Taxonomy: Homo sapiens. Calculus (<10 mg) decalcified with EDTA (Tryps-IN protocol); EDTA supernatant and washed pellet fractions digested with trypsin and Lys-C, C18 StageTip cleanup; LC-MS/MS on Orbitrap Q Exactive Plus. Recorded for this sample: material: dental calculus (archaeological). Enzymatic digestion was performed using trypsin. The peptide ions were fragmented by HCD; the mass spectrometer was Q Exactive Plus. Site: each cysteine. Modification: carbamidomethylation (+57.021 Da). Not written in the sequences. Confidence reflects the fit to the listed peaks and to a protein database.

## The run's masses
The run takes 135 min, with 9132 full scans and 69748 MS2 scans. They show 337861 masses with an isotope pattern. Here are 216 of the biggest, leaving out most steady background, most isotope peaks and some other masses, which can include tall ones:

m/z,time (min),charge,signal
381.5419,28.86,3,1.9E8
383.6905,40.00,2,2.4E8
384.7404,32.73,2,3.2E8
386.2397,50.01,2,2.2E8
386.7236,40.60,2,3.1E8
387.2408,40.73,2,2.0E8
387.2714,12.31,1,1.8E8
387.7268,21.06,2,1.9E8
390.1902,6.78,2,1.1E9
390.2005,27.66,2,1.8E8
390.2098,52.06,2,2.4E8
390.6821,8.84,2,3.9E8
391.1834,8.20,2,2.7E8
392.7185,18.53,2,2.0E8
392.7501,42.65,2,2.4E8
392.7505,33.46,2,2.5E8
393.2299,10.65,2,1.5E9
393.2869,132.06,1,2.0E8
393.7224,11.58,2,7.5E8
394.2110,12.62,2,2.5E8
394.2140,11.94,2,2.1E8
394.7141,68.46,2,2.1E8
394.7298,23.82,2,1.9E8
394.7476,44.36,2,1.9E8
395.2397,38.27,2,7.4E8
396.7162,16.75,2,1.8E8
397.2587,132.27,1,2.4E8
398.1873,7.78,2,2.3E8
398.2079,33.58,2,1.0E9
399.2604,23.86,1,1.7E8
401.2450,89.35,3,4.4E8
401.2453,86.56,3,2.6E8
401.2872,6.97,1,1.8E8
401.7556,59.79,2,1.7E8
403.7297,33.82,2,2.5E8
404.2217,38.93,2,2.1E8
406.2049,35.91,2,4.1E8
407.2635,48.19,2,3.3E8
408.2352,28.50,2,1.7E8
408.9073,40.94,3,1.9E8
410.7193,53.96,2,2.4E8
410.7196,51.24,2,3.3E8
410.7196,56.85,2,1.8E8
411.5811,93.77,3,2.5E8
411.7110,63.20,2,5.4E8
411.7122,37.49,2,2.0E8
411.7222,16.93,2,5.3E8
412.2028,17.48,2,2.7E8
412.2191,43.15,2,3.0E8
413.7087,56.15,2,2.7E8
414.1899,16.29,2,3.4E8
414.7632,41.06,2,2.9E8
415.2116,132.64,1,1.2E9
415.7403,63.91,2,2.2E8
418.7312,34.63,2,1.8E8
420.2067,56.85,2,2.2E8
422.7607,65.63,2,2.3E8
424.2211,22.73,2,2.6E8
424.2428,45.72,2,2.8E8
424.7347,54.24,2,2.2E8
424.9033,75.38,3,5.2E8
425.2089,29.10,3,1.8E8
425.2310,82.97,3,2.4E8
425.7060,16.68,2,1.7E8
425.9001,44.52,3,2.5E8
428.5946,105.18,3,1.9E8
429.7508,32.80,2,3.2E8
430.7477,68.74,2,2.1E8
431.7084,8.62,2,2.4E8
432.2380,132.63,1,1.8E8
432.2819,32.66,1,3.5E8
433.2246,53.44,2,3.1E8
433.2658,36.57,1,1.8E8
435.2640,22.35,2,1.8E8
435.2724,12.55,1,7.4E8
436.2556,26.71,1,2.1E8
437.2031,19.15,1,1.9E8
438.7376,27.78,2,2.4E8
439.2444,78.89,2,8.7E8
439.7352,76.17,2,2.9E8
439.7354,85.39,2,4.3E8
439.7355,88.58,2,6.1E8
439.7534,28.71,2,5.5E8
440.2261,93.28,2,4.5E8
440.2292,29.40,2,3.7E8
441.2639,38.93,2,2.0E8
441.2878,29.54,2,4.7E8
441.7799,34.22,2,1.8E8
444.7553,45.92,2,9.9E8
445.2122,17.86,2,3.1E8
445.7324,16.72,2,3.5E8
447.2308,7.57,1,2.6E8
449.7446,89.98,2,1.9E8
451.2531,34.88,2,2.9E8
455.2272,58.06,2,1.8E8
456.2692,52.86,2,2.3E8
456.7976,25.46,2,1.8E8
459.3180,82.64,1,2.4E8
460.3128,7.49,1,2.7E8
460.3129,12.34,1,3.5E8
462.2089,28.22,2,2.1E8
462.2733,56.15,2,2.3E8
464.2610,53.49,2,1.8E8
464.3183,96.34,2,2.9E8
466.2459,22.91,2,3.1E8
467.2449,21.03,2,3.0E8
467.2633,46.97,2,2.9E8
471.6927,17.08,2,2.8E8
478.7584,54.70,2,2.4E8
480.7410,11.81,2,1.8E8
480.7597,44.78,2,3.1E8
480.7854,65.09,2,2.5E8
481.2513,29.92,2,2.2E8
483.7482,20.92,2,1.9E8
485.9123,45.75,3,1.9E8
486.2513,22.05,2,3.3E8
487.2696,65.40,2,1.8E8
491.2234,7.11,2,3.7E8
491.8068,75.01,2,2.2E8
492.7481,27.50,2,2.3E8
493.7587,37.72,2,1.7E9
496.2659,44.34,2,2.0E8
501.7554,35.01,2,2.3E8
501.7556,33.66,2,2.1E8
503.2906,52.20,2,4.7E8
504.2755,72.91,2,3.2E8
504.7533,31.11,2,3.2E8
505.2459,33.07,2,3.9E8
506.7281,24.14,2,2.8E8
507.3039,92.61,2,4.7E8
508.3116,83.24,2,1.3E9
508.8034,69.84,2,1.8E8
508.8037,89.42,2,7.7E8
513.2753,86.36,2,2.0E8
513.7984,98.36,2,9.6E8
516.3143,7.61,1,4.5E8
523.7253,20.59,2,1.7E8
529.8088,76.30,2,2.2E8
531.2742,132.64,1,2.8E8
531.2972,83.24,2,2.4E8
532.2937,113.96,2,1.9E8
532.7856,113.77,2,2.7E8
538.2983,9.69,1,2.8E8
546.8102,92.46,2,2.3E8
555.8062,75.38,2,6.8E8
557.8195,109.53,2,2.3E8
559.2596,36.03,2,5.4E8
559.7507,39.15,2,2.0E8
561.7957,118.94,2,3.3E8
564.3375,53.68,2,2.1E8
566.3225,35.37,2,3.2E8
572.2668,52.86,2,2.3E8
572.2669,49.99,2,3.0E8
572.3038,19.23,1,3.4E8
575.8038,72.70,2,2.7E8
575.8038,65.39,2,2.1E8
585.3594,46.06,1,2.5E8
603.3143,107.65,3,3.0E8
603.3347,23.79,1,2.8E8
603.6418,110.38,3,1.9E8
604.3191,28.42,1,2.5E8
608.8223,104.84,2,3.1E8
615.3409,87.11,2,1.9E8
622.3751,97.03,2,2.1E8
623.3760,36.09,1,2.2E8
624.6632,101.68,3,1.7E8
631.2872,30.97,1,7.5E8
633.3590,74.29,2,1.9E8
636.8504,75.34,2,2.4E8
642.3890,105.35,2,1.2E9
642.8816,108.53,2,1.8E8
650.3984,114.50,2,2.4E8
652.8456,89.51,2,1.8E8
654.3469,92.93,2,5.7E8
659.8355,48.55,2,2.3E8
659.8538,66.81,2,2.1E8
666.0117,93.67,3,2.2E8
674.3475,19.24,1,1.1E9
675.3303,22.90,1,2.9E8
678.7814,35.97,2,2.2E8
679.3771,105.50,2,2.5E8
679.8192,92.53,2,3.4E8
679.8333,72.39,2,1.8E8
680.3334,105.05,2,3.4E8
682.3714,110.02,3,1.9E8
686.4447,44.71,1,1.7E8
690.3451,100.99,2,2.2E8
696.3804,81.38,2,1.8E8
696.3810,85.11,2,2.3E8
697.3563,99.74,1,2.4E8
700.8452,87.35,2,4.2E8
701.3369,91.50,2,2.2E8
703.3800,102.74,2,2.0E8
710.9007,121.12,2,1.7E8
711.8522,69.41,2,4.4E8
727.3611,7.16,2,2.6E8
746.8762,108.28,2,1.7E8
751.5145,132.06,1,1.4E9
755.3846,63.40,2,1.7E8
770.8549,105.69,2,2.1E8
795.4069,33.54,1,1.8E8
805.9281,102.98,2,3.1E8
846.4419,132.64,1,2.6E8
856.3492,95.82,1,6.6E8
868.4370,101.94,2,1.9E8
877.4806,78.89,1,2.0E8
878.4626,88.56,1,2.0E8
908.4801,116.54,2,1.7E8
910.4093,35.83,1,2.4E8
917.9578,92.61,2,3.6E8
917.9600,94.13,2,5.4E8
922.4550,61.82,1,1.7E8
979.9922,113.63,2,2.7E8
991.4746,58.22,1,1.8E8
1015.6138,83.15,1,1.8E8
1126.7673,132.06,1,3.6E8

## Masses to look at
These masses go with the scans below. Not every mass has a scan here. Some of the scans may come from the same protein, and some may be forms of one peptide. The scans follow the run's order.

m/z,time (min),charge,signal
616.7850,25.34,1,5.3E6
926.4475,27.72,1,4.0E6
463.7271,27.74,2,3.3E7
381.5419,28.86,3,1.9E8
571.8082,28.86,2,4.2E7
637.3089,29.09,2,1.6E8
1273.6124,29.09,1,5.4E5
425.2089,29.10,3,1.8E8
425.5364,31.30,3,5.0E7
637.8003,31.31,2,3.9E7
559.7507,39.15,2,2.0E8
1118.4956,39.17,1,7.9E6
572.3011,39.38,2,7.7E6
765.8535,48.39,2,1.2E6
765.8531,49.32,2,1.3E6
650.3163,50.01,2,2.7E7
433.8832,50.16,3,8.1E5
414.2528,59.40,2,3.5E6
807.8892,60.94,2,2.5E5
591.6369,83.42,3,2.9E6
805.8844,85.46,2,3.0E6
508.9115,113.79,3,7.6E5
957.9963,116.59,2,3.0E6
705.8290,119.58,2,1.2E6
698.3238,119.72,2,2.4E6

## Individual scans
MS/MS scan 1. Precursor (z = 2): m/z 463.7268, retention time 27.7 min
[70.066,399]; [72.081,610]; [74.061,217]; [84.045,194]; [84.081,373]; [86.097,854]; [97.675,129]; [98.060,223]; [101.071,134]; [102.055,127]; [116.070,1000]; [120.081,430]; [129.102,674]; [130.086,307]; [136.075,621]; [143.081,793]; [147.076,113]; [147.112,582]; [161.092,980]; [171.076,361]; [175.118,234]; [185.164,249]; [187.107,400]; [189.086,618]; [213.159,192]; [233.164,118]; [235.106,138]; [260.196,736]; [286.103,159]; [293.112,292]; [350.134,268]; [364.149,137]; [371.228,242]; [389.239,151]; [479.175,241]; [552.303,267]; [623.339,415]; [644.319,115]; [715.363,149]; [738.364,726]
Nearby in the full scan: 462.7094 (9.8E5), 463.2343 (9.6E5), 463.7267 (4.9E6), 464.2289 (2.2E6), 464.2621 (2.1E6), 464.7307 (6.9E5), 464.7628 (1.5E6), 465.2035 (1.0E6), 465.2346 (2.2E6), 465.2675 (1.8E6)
Annotation: 147.112 (y1 +K); 260.196 (y2 +L); 389.239 (y3 +E); 552.303 (y4 +Y); 623.339 (y5 +A); 738.364 (y6 +D); 189.086 (b2 +ST); 129.102 (y1-H2O); 130.086 (y1-NH3); 371.228 (y3-H2O); 171.076 (b2-H2O); 286.103 (b3-H2O); 161.092 (a2); 235.106 (int AY); 293.112 (int YE); 350.134 (int DAY); 364.149 (int AYE); 479.175 (int DAYE); 74.061 (Imm-T); 84.045 (Imm-E-H2O); 84.081 (Imm-K-NH3); 86.097 (Imm-L/I); 102.055 (Imm-E); 136.075 (Imm-Y)
Best candidate: STDAYELK
Est. probability: 99%

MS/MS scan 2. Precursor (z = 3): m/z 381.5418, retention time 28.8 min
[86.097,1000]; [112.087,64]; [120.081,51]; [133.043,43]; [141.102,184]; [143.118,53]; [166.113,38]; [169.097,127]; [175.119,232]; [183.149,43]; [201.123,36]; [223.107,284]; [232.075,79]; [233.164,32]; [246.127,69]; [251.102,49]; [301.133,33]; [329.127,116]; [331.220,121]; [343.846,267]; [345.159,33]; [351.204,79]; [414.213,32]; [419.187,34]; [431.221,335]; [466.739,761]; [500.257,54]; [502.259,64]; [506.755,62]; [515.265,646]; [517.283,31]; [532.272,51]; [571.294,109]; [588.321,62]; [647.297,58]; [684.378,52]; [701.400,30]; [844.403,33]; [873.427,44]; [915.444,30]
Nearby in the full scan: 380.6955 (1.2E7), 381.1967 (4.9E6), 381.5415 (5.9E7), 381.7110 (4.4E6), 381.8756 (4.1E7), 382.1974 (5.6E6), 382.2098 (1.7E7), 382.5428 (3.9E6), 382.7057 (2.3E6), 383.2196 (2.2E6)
Annotation: 175.119 (y1 +R); 331.220 (y2 +R); 166.113 (y2(2+)); 517.283 (y4 +GE); 588.321 (y5 +A); 701.400 (y6 +I); 351.204 (y6(2+)); 431.221 (y7(2+) +C); 466.739 (y8(2+) +A); 515.265 (y9(2+) +P); 343.846 (y9(3+)); 500.257 (y4-NH3); 571.294 (y5-NH3); 684.378 (y6-NH3); 844.403 (y7-NH3); 915.444 (y8-NH3); 506.755 (y9-NH3(2+)); 183.149 (a2); 141.102 (int PA-CO); 169.097 (int PA); 232.075 (int AC); 329.127 (int PAC); 345.159 (int ACI); 86.097 (Imm-L/I); 112.087 (Imm-R-NH3); 133.043 (Imm-C(cam))
Best candidate: IPACIAGERR
Est. probability: 99%

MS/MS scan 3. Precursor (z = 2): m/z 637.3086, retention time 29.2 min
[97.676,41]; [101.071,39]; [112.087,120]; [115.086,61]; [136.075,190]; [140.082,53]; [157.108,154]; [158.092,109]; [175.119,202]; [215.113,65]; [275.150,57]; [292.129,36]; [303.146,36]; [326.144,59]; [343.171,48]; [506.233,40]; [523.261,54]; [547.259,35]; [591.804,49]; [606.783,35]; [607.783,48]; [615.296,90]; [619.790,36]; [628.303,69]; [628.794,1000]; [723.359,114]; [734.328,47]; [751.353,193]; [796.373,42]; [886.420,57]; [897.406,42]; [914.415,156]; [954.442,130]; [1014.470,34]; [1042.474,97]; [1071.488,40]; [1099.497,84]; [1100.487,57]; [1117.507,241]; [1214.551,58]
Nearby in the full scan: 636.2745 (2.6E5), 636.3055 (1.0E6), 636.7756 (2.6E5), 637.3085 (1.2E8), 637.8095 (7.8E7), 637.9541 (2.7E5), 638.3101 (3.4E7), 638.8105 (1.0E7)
Annotation: 175.119 (y1 +R); 523.261 (y4 +YQG); 796.373 (y6 +CI); 954.442 (y8 +GT); 1117.507 (y9 +Y); 751.353 (b6); 914.415 (b7 +Y); 1042.474 (b8 +Q); 1099.497 (b9 +G); 157.108 (y1-H2O); 158.092 (y1-NH3); 215.113 (y2-NH3); 343.171 (y3-NH3); 506.233 (y4-NH3); 1100.487 (y9-NH3); 303.146 (b2-NH3); 734.328 (b6-NH3); 723.359 (a6); 886.420 (a7); 628.303 (precursor-H2O(2+)); 628.794 (precursor-NH3(2+)); 292.129 (int YQ); 101.071 (Imm-Q); 112.087 (Imm-R-NH3); 136.075 (Imm-Y)
Best candidate: RYGTCIYQGR
Est. probability: 99%

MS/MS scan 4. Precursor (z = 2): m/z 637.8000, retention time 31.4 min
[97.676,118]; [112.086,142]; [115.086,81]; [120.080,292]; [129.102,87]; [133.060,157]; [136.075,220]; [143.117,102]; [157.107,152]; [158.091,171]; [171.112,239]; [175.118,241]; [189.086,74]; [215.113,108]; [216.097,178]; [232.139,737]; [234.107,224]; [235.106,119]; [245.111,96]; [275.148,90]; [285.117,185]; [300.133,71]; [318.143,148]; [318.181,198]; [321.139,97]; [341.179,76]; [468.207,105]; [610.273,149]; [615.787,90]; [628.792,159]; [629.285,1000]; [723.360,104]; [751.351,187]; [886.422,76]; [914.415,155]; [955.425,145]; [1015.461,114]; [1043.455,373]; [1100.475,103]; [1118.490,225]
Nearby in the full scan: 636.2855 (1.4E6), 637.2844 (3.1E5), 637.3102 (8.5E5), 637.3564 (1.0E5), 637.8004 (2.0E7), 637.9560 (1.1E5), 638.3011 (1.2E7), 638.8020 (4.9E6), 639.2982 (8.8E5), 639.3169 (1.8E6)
Relative to scan 3, the neutral mass is about 0.98 Da heavier. The peaks in common include scan 3's b6, b7 and y1. Shifted by that mass: that scan's b8 to 1043.455, b9 to 1100.475, y8 to 955.425, y9 to 1118.490.
Annotation: 175.118 (y1 +R); 232.139 (y2 +G); 955.425 (y8); 1118.490 (y9 +Y); 751.351 (b6); 914.415 (b7 +Y); 1043.455 (b8 +Q[Deamidated]); 1100.475 (b9 +G); 157.107 (y1-H2O); 158.091 (y1-NH3); 215.113 (y2-NH3); 723.360 (a6); 886.422 (a7); 1015.461 (a8); 628.792 (precursor-H2O(2+)); 629.285 (precursor-NH3(2+)); 112.086 (Imm-R-NH3); 136.075 (Imm-Y)
Best candidate: RYGTCIYQ[Deamidated]GR
Est. probability: 99%

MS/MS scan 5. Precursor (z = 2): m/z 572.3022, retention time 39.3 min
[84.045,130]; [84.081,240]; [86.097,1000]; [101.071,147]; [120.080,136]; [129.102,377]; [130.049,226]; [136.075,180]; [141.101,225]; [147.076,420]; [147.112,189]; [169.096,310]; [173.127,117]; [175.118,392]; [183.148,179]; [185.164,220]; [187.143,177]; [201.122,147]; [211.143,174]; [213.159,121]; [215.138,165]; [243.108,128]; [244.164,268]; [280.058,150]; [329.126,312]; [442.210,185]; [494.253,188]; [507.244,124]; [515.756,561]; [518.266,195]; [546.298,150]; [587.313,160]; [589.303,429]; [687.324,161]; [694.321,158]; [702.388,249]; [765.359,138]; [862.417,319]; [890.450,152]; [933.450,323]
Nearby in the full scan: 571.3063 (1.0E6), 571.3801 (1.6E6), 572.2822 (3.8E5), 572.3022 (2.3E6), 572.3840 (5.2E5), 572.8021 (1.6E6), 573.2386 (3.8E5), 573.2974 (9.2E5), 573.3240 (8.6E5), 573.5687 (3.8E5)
Against scan 2, this peptide measures about 0.99 Da heavier. Recurring here: that scan's y1. Shifted by that mass, divided by the ion's charge: scan 2's y4 to 518.266, y5 to 589.303, y6 to 702.388, y9(2+) to 515.756.
Annotation: 175.118 (y1 +R); 518.266 (y4 +GER[Deamidated]); 589.303 (y5 +A); 702.388 (y6 +I); 862.417 (y7 +C); 933.450 (y8 +A); 515.756 (y9(2+) +P); 211.143 (b2 +IP); 442.210 (b4 +AC); 507.244 (y9-NH3(2+)); 183.148 (a2); 141.101 (int PA-CO); 169.096 (int PA); 329.126 (int PAC); 84.045 (Imm-E-H2O); 86.097 (Imm-L/I)
Best candidate: IPACIAGER[Deamidated]R
Est. probability: 90%

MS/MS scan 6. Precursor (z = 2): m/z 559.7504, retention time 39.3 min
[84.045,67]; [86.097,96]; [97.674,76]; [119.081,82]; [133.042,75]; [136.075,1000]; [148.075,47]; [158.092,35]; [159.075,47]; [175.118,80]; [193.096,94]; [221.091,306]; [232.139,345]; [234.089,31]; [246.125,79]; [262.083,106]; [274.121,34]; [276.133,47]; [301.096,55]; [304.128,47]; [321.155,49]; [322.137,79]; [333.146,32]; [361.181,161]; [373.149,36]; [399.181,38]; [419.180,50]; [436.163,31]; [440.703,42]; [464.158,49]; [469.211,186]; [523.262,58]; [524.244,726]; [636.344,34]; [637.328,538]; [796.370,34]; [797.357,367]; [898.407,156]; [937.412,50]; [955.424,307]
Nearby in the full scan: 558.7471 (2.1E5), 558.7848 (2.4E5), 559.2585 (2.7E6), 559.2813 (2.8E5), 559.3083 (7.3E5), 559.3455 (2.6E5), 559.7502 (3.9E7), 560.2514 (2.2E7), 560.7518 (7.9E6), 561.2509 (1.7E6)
Compared with scan 4, this peptide measures about 156.10 Da lighter. Shared peaks include scan 4's y1, y2 and y8.
Annotation: 175.118 (y1 +R); 232.139 (y2 +G); 361.181 (y3 +Q[Deamidated]); 524.244 (y4 +Y); 637.328 (y5 +I); 797.357 (y6 +C); 399.181 (y6(2+)); 898.407 (y7 +T); 955.424 (y8 +G); 221.091 (b2 +YG); 322.137 (b3 +T); 158.092 (y1-NH3); 440.703 (y7-H2O(2+)); 937.412 (y8-H2O); 469.211 (y8-H2O(2+)); 304.128 (b3-H2O); 464.158 (b4-H2O); 193.096 (a2); 159.075 (int GT); 234.089 (int TC-CO); 246.125 (int CI-CO); 262.083 (int TC); 274.121 (int CI); 86.097 (Imm-L/I); 133.042 (Imm-C(cam)); 136.075 (Imm-Y)
Best candidate: YGTCIYQ[Deamidated]GR
Est. probability: 99%

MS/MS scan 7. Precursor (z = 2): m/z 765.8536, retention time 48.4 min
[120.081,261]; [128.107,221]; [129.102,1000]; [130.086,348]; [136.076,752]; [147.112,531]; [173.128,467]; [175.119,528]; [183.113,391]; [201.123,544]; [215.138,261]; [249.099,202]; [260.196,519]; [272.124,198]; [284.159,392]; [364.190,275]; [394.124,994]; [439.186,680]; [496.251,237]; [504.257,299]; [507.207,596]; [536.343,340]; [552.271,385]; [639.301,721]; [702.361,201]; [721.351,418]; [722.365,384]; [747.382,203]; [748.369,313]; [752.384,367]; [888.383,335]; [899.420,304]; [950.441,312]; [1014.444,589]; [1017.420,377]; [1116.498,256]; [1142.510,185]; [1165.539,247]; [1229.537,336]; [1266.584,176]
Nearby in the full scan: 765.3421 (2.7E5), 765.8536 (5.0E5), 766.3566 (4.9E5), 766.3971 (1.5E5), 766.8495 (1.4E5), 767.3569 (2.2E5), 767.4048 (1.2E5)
Annotation: 147.112 (y1 +K); 439.186 (y3 +M[Dioxidation]E); 552.271 (y4 +I); 639.301 (y5 +S); 752.384 (y6 +L); 899.420 (y7 +M[Oxidation]); 1014.444 (y8 +D); 1142.510 (y9 +Q); 1229.537 (y10 +S); 201.123 (b2 +VT); 129.102 (y1-H2O); 130.086 (y1-NH3); 1165.539 (y10-CH4SO); 1266.584 (y11-CH4SO); 183.113 (b2-H2O); 284.159 (b3-H2O); 173.128 (a2)
Best candidate: VTTSQDM[Oxidation]LSIM[Dioxidation]EK
Est. probability: 85%

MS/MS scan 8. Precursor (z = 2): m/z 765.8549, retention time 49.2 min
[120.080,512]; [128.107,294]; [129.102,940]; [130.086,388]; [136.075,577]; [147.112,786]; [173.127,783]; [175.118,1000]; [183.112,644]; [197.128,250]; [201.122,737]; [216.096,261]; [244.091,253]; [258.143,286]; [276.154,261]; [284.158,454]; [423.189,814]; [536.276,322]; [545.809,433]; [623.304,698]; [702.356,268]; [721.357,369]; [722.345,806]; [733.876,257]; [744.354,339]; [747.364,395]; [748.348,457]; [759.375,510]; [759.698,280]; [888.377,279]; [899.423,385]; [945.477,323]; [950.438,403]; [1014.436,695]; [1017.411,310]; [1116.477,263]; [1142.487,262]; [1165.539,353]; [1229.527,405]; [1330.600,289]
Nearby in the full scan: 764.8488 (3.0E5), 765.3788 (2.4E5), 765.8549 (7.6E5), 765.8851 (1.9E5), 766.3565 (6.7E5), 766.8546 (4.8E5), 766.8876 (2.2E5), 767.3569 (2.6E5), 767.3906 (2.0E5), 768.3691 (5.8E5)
The same precursor as scan 7. A modification may sit on another residue here, which would move the fragments between the two sites. The peaks in common include that scan's b2, y1, y7, y8, y9 and y10.
Annotation: 147.112 (y1 +K); 276.154 (y2 +E); 423.189 (y3 +M[Oxidation]); 536.276 (y4 +I); 623.304 (y5 +S); 899.423 (y7 +M[Dioxidation]L); 1014.436 (y8 +D); 1142.487 (y9 +Q); 1229.527 (y10 +S); 1330.600 (y11 +T); 201.122 (b2 +VT); 129.102 (y1-H2O); 130.086 (y1-NH3); 258.143 (y2-H2O); 1165.539 (y10-CH4SO); 183.112 (b2-H2O); 284.158 (b3-H2O); 173.127 (a2); 216.096 (int SQ); 244.091 (int QD)
Best candidate: VTTSQDM[Dioxidation]LSIM[Oxidation]EK
Est. probability: 85%

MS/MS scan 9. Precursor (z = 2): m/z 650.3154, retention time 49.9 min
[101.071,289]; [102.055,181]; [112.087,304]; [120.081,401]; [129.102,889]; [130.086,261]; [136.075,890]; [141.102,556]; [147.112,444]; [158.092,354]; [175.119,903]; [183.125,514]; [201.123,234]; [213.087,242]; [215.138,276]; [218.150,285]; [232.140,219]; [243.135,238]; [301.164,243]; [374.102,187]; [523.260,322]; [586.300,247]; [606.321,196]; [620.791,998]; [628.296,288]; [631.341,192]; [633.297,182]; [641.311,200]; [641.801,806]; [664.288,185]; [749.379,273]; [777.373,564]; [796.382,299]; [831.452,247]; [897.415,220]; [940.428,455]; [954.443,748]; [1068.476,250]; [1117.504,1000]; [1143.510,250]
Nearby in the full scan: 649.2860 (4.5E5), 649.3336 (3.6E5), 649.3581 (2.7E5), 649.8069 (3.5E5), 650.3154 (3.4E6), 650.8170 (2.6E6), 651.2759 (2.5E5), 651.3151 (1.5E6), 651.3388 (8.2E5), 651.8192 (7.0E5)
Compared with scan 3, this peptide measures about 26.01 Da heavier. Recurring here: that scan's y1, y4, y6, y8 and y9. Moved by the same mass: scan 3's b6 to 777.373, b7 to 940.428, b8 to 1068.476.
Annotation: 175.119 (y1 +R); 232.140 (y2 +G); 523.260 (y4 +YQ); 796.382 (y6 +CI); 897.415 (y7 +T); 954.443 (y8 +G); 1117.504 (y9 +Y); 183.125 (b1 +[Delta:H(2)C(2)]-R); 664.288 (b5); 777.373 (b6 +I); 940.428 (b7 +Y); 1068.476 (b8 +Q); 158.092 (y1-NH3); 749.379 (a6); 641.311 (precursor-H2O(2+)); 641.801 (precursor-NH3(2+)); 101.071 (Imm-Q); 112.087 (Imm-R-NH3); 136.075 (Imm-Y)
Best candidate: [Delta:H(2)C(2)]-RYGTCIYQGR
Est. probability: 85%

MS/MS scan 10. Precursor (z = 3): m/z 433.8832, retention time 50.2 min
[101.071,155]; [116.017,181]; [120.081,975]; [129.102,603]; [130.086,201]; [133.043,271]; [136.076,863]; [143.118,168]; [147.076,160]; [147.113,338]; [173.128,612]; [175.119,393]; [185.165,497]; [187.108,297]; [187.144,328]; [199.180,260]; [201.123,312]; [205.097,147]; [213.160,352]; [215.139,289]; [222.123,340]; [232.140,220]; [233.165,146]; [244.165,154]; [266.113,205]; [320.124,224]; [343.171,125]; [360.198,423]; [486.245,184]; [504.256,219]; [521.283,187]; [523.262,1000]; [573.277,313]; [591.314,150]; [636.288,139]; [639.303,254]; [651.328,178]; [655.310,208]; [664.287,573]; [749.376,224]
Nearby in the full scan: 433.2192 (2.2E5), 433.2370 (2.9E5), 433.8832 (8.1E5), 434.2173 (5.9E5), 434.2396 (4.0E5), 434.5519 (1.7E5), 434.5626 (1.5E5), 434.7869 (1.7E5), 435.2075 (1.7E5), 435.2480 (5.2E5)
Same neutral mass as scan 9, at another charge and at about the same time. Recurring here: that scan's b5, y1, y2 and y4.
Annotation: 175.119 (y1 +R); 232.140 (y2 +G); 360.198 (y3 +Q); 523.262 (y4 +Y); 504.256 (b4); 664.287 (b5 +C); 343.171 (y3-NH3); 486.245 (b4-H2O); 636.288 (a5); 101.071 (Imm-Q); 133.043 (Imm-C(cam)); 136.076 (Imm-Y)
Best candidate: [Delta:H(2)C(2)]-RYGTCIYQGR
Est. probability: 80%

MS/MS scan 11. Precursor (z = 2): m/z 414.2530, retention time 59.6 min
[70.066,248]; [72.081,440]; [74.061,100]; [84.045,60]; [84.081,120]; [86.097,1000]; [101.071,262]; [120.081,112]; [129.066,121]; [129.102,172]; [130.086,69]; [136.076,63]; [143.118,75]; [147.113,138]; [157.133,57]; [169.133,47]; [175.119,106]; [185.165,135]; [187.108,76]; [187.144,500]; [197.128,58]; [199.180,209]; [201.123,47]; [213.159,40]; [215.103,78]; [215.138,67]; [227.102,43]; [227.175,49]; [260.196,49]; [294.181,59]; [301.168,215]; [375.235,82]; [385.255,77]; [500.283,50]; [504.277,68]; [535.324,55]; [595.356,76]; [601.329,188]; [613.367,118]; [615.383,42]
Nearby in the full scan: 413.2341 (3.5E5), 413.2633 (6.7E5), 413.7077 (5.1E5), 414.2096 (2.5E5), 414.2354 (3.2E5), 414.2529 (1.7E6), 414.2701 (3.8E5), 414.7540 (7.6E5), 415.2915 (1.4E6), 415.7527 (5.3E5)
Annotation: none made
Best candidate: none found

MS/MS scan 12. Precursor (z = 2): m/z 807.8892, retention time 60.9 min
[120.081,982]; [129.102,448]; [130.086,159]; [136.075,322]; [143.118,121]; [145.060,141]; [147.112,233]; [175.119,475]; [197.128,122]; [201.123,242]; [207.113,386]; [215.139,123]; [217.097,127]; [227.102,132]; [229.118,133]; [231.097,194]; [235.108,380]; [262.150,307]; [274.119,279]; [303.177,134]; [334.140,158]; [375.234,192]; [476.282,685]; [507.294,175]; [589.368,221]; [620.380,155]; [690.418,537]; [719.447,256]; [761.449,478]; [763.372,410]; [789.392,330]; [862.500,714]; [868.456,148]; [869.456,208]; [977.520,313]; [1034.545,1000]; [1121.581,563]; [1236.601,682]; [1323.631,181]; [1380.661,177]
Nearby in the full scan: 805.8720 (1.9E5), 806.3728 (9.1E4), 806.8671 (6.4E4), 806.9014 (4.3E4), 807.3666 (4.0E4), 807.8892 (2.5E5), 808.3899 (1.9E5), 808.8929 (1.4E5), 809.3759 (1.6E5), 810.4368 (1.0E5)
Annotation: 175.119 (y1 +R); 262.150 (y2 +S); 375.234 (y3 +I); 476.282 (y4 +T); 589.368 (y5 +L); 690.418 (y6 +T); 761.449 (y7 +A); 862.500 (y8 +T); 977.520 (y9 +N[Deamidated]); 1034.545 (y10 +G); 1121.581 (y11 +S); 1236.601 (y12 +N[Deamidated]); 1323.631 (y13 +S); 1380.661 (y14 +G); 235.108 (b2 +FS); 217.097 (b2-H2O); 274.119 (b3-H2O); 207.113 (a2); 145.060 (int SG); 197.128 (int TL-H2O); 201.123 (int IS); 215.139 (int TL); 120.081 (Imm-F)
Best candidate: FSGSN[Deamidated]SGN[Deamidated]TATLTISR
Est. probability: 90%

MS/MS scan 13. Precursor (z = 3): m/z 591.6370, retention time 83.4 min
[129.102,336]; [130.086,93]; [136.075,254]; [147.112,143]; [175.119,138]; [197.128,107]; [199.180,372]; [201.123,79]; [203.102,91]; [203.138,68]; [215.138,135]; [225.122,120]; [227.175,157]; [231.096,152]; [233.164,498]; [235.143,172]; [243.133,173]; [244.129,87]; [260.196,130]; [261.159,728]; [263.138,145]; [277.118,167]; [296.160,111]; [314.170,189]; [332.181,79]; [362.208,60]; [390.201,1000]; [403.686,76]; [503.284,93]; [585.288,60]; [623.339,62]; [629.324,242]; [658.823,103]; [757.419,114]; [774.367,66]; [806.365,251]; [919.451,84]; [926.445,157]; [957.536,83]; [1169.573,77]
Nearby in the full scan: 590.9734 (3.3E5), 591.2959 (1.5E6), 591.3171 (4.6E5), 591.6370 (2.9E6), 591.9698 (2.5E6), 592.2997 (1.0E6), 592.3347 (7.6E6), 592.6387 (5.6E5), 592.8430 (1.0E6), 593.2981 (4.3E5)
Against scan 1, the neutral mass is about 846.45 Da heavier. Recurring here: that scan's y1, y2 and y5.
Annotation: 147.112 (y1 +K); 260.196 (y2 +L); 623.339 (y5 +AYE); 926.445 (y8 +STD); 1169.573 (y10 +N[Deamidated]K); 585.288 (y10(2+)); 658.823 (y11(2+) +F); 227.175 (b2 +LL); 129.102 (y1-H2O); 130.086 (y1-NH3); 199.180 (a2); 136.075 (Imm-Y)
Best candidate: LLTEFN[Deamidated]KSTDAYELK
Est. probability: 99%

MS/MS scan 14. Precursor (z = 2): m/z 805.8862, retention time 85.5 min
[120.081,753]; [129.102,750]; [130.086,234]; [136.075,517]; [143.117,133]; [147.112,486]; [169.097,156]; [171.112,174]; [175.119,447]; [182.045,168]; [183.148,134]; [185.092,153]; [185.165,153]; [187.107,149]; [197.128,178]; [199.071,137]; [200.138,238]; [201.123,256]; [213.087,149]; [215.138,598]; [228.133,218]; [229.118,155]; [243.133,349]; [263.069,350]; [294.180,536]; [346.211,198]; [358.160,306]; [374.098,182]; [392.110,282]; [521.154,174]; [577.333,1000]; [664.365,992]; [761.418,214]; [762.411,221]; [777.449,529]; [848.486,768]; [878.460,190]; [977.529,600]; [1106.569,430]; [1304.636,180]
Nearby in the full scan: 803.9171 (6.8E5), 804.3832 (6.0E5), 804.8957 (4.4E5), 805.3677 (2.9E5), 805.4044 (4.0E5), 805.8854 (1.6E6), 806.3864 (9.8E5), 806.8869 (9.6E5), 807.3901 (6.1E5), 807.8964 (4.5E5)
Annotation: 147.112 (y1 +K); 294.180 (y2 +F); 577.333 (y5 +PSV); 664.365 (y6 +S); 777.449 (y7 +L); 848.486 (y8 +A); 977.529 (y9 +Q[Deamidated]); 1106.569 (y10 +E); 243.133 (b2 +LE); 358.160 (b3 +D); 129.102 (y1-H2O); 130.086 (y1-NH3); 1304.636 (y12-CH4SO); 215.138 (a2); 169.097 (int SV-H2O); 185.092 (int SP); 187.107 (int SV); 201.123 (int LS); 263.069 (int DM[Oxidation]); 374.098 (int EDM[Oxidation]-H2O); 392.110 (int EDM[Oxidation]); 521.154 (int EDM[Oxidation]E); 120.081 (Imm-F)
Best candidate: LEDM[Oxidation]EQ[Deamidated]ALSPSVFK
Est. probability: 99%

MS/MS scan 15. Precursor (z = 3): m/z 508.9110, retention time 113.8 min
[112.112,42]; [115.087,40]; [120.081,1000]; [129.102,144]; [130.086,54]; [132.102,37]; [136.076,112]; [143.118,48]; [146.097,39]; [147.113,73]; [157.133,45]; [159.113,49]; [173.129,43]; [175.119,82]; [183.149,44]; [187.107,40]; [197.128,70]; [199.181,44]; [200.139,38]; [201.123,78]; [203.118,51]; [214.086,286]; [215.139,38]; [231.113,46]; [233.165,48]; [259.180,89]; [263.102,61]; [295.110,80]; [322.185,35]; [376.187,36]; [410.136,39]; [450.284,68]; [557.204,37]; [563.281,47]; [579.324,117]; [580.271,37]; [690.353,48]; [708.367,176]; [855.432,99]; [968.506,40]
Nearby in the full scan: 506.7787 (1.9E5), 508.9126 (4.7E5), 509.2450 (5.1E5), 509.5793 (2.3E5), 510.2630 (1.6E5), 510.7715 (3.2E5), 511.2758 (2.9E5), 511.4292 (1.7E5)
Annotation: 147.113 (y1 +K); 450.284 (y3 +FR); 579.324 (y4 +Q[Deamidated]); 708.367 (y5 +Q[Deamidated]); 855.432 (y6 +F); 968.506 (y7 +L); 295.110 (b2 +FM[Oxidation]); 557.204 (b4 +FD); 129.102 (y1-H2O); 130.086 (y1-NH3); 231.113 (b2-CH4SO); 263.102 (int FD); 376.187 (int FDL); 410.136 (int M[Oxidation]FD); 120.081 (Imm-F)
Best candidate: FM[Oxidation]FDLFQ[Deamidated]Q[Deamidated]FRK
Est. probability: 99%

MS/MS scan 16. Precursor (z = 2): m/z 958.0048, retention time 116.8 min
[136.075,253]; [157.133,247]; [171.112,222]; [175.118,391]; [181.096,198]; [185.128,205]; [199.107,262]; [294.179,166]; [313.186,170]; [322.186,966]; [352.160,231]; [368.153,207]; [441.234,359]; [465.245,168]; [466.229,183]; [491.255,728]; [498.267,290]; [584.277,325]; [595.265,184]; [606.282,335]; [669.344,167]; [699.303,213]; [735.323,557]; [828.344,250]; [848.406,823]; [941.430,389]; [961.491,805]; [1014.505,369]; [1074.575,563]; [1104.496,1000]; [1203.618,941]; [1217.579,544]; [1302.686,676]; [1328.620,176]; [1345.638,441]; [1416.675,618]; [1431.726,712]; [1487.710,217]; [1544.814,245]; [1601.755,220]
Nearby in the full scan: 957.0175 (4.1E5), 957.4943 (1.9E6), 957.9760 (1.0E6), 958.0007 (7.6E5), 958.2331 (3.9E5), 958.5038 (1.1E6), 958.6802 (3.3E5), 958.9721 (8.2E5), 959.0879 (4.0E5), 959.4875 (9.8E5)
Annotation: 175.118 (y1 +R); 1203.618 (y10); 1302.686 (y11 +V)
Best candidate: NAANGLAVGTKQEDEIKR picked at isotope +1
Est. probability: 20%
Alternatives: DLSM[Oxidation]IVLLPN[Deamidated]EIDGLQK (10%); DLSM[Oxidation]IVLLPNEIDGLQ[Deamidated]K (10%)

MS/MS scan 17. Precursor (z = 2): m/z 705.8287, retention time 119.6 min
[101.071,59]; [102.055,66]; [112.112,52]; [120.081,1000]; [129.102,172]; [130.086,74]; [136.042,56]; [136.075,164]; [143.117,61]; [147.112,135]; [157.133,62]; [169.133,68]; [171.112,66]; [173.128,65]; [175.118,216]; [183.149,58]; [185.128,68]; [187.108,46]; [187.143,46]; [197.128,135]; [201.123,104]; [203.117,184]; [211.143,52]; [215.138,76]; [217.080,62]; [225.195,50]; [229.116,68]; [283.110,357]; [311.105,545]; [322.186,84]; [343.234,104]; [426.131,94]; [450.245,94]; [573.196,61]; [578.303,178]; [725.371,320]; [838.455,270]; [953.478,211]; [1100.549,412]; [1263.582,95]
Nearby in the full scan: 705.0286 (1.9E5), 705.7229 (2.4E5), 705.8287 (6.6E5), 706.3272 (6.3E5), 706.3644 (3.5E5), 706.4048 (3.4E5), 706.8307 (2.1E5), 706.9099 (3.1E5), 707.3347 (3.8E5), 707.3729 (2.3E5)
Annotation: 175.118 (y1 +R); 322.186 (y2 +F); 450.245 (y3 +Q); 578.303 (y4 +Q); 725.371 (y5 +F); 838.455 (y6 +L); 953.478 (y7 +D); 1100.549 (y8 +F); 1263.582 (y9 +M[Dioxidation]); 311.105 (b2 +FM[Dioxidation]); 573.196 (b4 +FD); 283.110 (a2); 201.123 (int DL-CO); 229.116 (int DL); 426.131 (int M[Dioxidation]FD); 101.071 (Imm-Q); 120.081 (Imm-F)
Best candidate: FM[Dioxidation]FDLFQQFR
Est. probability: 90%

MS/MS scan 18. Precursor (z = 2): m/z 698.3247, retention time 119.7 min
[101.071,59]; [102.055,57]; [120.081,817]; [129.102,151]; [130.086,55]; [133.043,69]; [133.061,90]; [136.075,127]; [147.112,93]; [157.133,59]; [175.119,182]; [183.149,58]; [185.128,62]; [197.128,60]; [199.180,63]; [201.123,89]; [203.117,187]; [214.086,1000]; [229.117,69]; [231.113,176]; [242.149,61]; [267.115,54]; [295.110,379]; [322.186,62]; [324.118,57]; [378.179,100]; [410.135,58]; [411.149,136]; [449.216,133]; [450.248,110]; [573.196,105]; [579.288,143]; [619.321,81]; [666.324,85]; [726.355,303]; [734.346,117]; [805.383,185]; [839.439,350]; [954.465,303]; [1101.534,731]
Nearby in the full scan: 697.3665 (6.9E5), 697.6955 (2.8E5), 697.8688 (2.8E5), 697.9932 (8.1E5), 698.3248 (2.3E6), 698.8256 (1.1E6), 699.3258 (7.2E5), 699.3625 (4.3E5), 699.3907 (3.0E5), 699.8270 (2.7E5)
Against scan 15, the neutral mass is about 129.08 Da lighter. Shared peaks include that scan's b2. Moved by the same mass: scan 15's y4 to 450.248 (y3 here), y5 to 579.288 (y4 here), y6 to 726.355 (y5 here), y7 to 839.439 (y6 here).
Annotation: 175.119 (y1 +R); 322.186 (y2 +F); 450.248 (y3 +Q); 579.288 (y4 +Q[Deamidated]); 726.355 (y5 +F); 839.439 (y6 +L); 954.465 (y7 +D); 1101.534 (y8 +F); 295.110 (b2 +FM[Oxidation]); 231.113 (b2-CH4SO); 378.179 (b3-CH4SO); 267.115 (a2); 666.324 (precursor-CH4SO(2+)); 201.123 (int DL-CO); 229.117 (int DL); 410.135 (int M[Oxidation]FD); 101.071 (Imm-Q); 120.081 (Imm-F)
Best candidate: FM[Oxidation]FDLFQ[Deamidated]QFR
Est. probability: 90%
Alternatives: FM[Oxidation]FDLFQQ[Deamidated]FR (5%)
These differ only in where the modification sits.

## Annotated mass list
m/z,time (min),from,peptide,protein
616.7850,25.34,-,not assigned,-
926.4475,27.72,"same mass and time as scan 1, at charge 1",STDAYELK,SERPINB3 (or a close relative)
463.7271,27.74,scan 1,STDAYELK,SERPINB3 (or a close relative)
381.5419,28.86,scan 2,IPACIAGERR,DEFA3 (or a close relative)
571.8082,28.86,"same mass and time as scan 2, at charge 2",IPACIAGERR,DEFA3 (or a close relative)
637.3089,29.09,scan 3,RYGTCIYQGR,DEFA3 (or a close relative)
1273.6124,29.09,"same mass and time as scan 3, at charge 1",RYGTCIYQGR,DEFA3 (or a close relative)
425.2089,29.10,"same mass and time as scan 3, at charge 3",RYGTCIYQGR,DEFA3 (or a close relative)
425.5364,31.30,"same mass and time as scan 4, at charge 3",RYGTCIYQ[Deamidated]GR,DEFA3 (or a close relative)
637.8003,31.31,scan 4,RYGTCIYQ[Deamidated]GR,DEFA3 (or a close relative)
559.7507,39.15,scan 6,YGTCIYQ[Deamidated]GR,DEFA3 (or a close relative)
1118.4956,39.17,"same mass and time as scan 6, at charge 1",YGTCIYQ[Deamidated]GR,DEFA3 (or a close relative)
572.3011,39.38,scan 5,IPACIAGER[Deamidated]R,DEFA3 (or a close relative)
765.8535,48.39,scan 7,VTTSQDM[Oxidation]LSIM[Dioxidation]EK,SERPING1
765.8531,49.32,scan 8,VTTSQDM[Dioxidation]LSIM[Oxidation]EK,SERPING1
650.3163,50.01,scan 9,[Delta:H(2)C(2)]-RYGTCIYQGR,DEFA3 (or a close relative)
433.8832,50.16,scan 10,[Delta:H(2)C(2)]-RYGTCIYQGR (uncertain),"DEFA3 (or a close relative), if the peptide is right"
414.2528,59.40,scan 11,not assigned,-
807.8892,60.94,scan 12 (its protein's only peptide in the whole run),FSGSN[Deamidated]SGN[Deamidated]TATLTISR,IGLV3-9 (or a close relative) (rests on one peptide)
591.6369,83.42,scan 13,LLTEFN[Deamidated]KSTDAYELK,SERPINB3 (or a close relative)
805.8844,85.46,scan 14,LEDM[Oxidation]EQ[Deamidated]ALSPSVFK,SERPING1
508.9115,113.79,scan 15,FM[Oxidation]FDLFQ[Deamidated]Q[Deamidated]FRK,SERPINB3 (or a close relative)
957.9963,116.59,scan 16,NAANGLAVGTKQEDEIKR picked at isotope +1 (only a guess),-
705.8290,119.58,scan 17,FM[Dioxidation]FDLFQQFR,SERPINB3 (or a close relative)
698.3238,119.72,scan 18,FM[Oxidation]FDLFQ[Deamidated]QFR (site uncertain),SERPINB3 (or a close relative)

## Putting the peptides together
- Scans 1, 13, 15, 17 and 18: 4 peptides of Serpin B3 (SERPINB3, P29508). These scans cover residues 11-21 and 88-102 of its 390 residues. Each could also come from a close relative.
- Scans 2, 3, 4, 5, 6 and 9: 3 peptides of Neutrophil defensin 3 (DEFA3, P59666). These scans cover residues 70-88 of its 94 residues. Each could also come from a close relative. Scan 10 may belong here too.
- Scans 7, 8 and 14: 2 peptides of Plasma protease C1 inhibitor (SERPING1, P05155). These scans cover residues 367-380 and 403-415 of its 500 residues.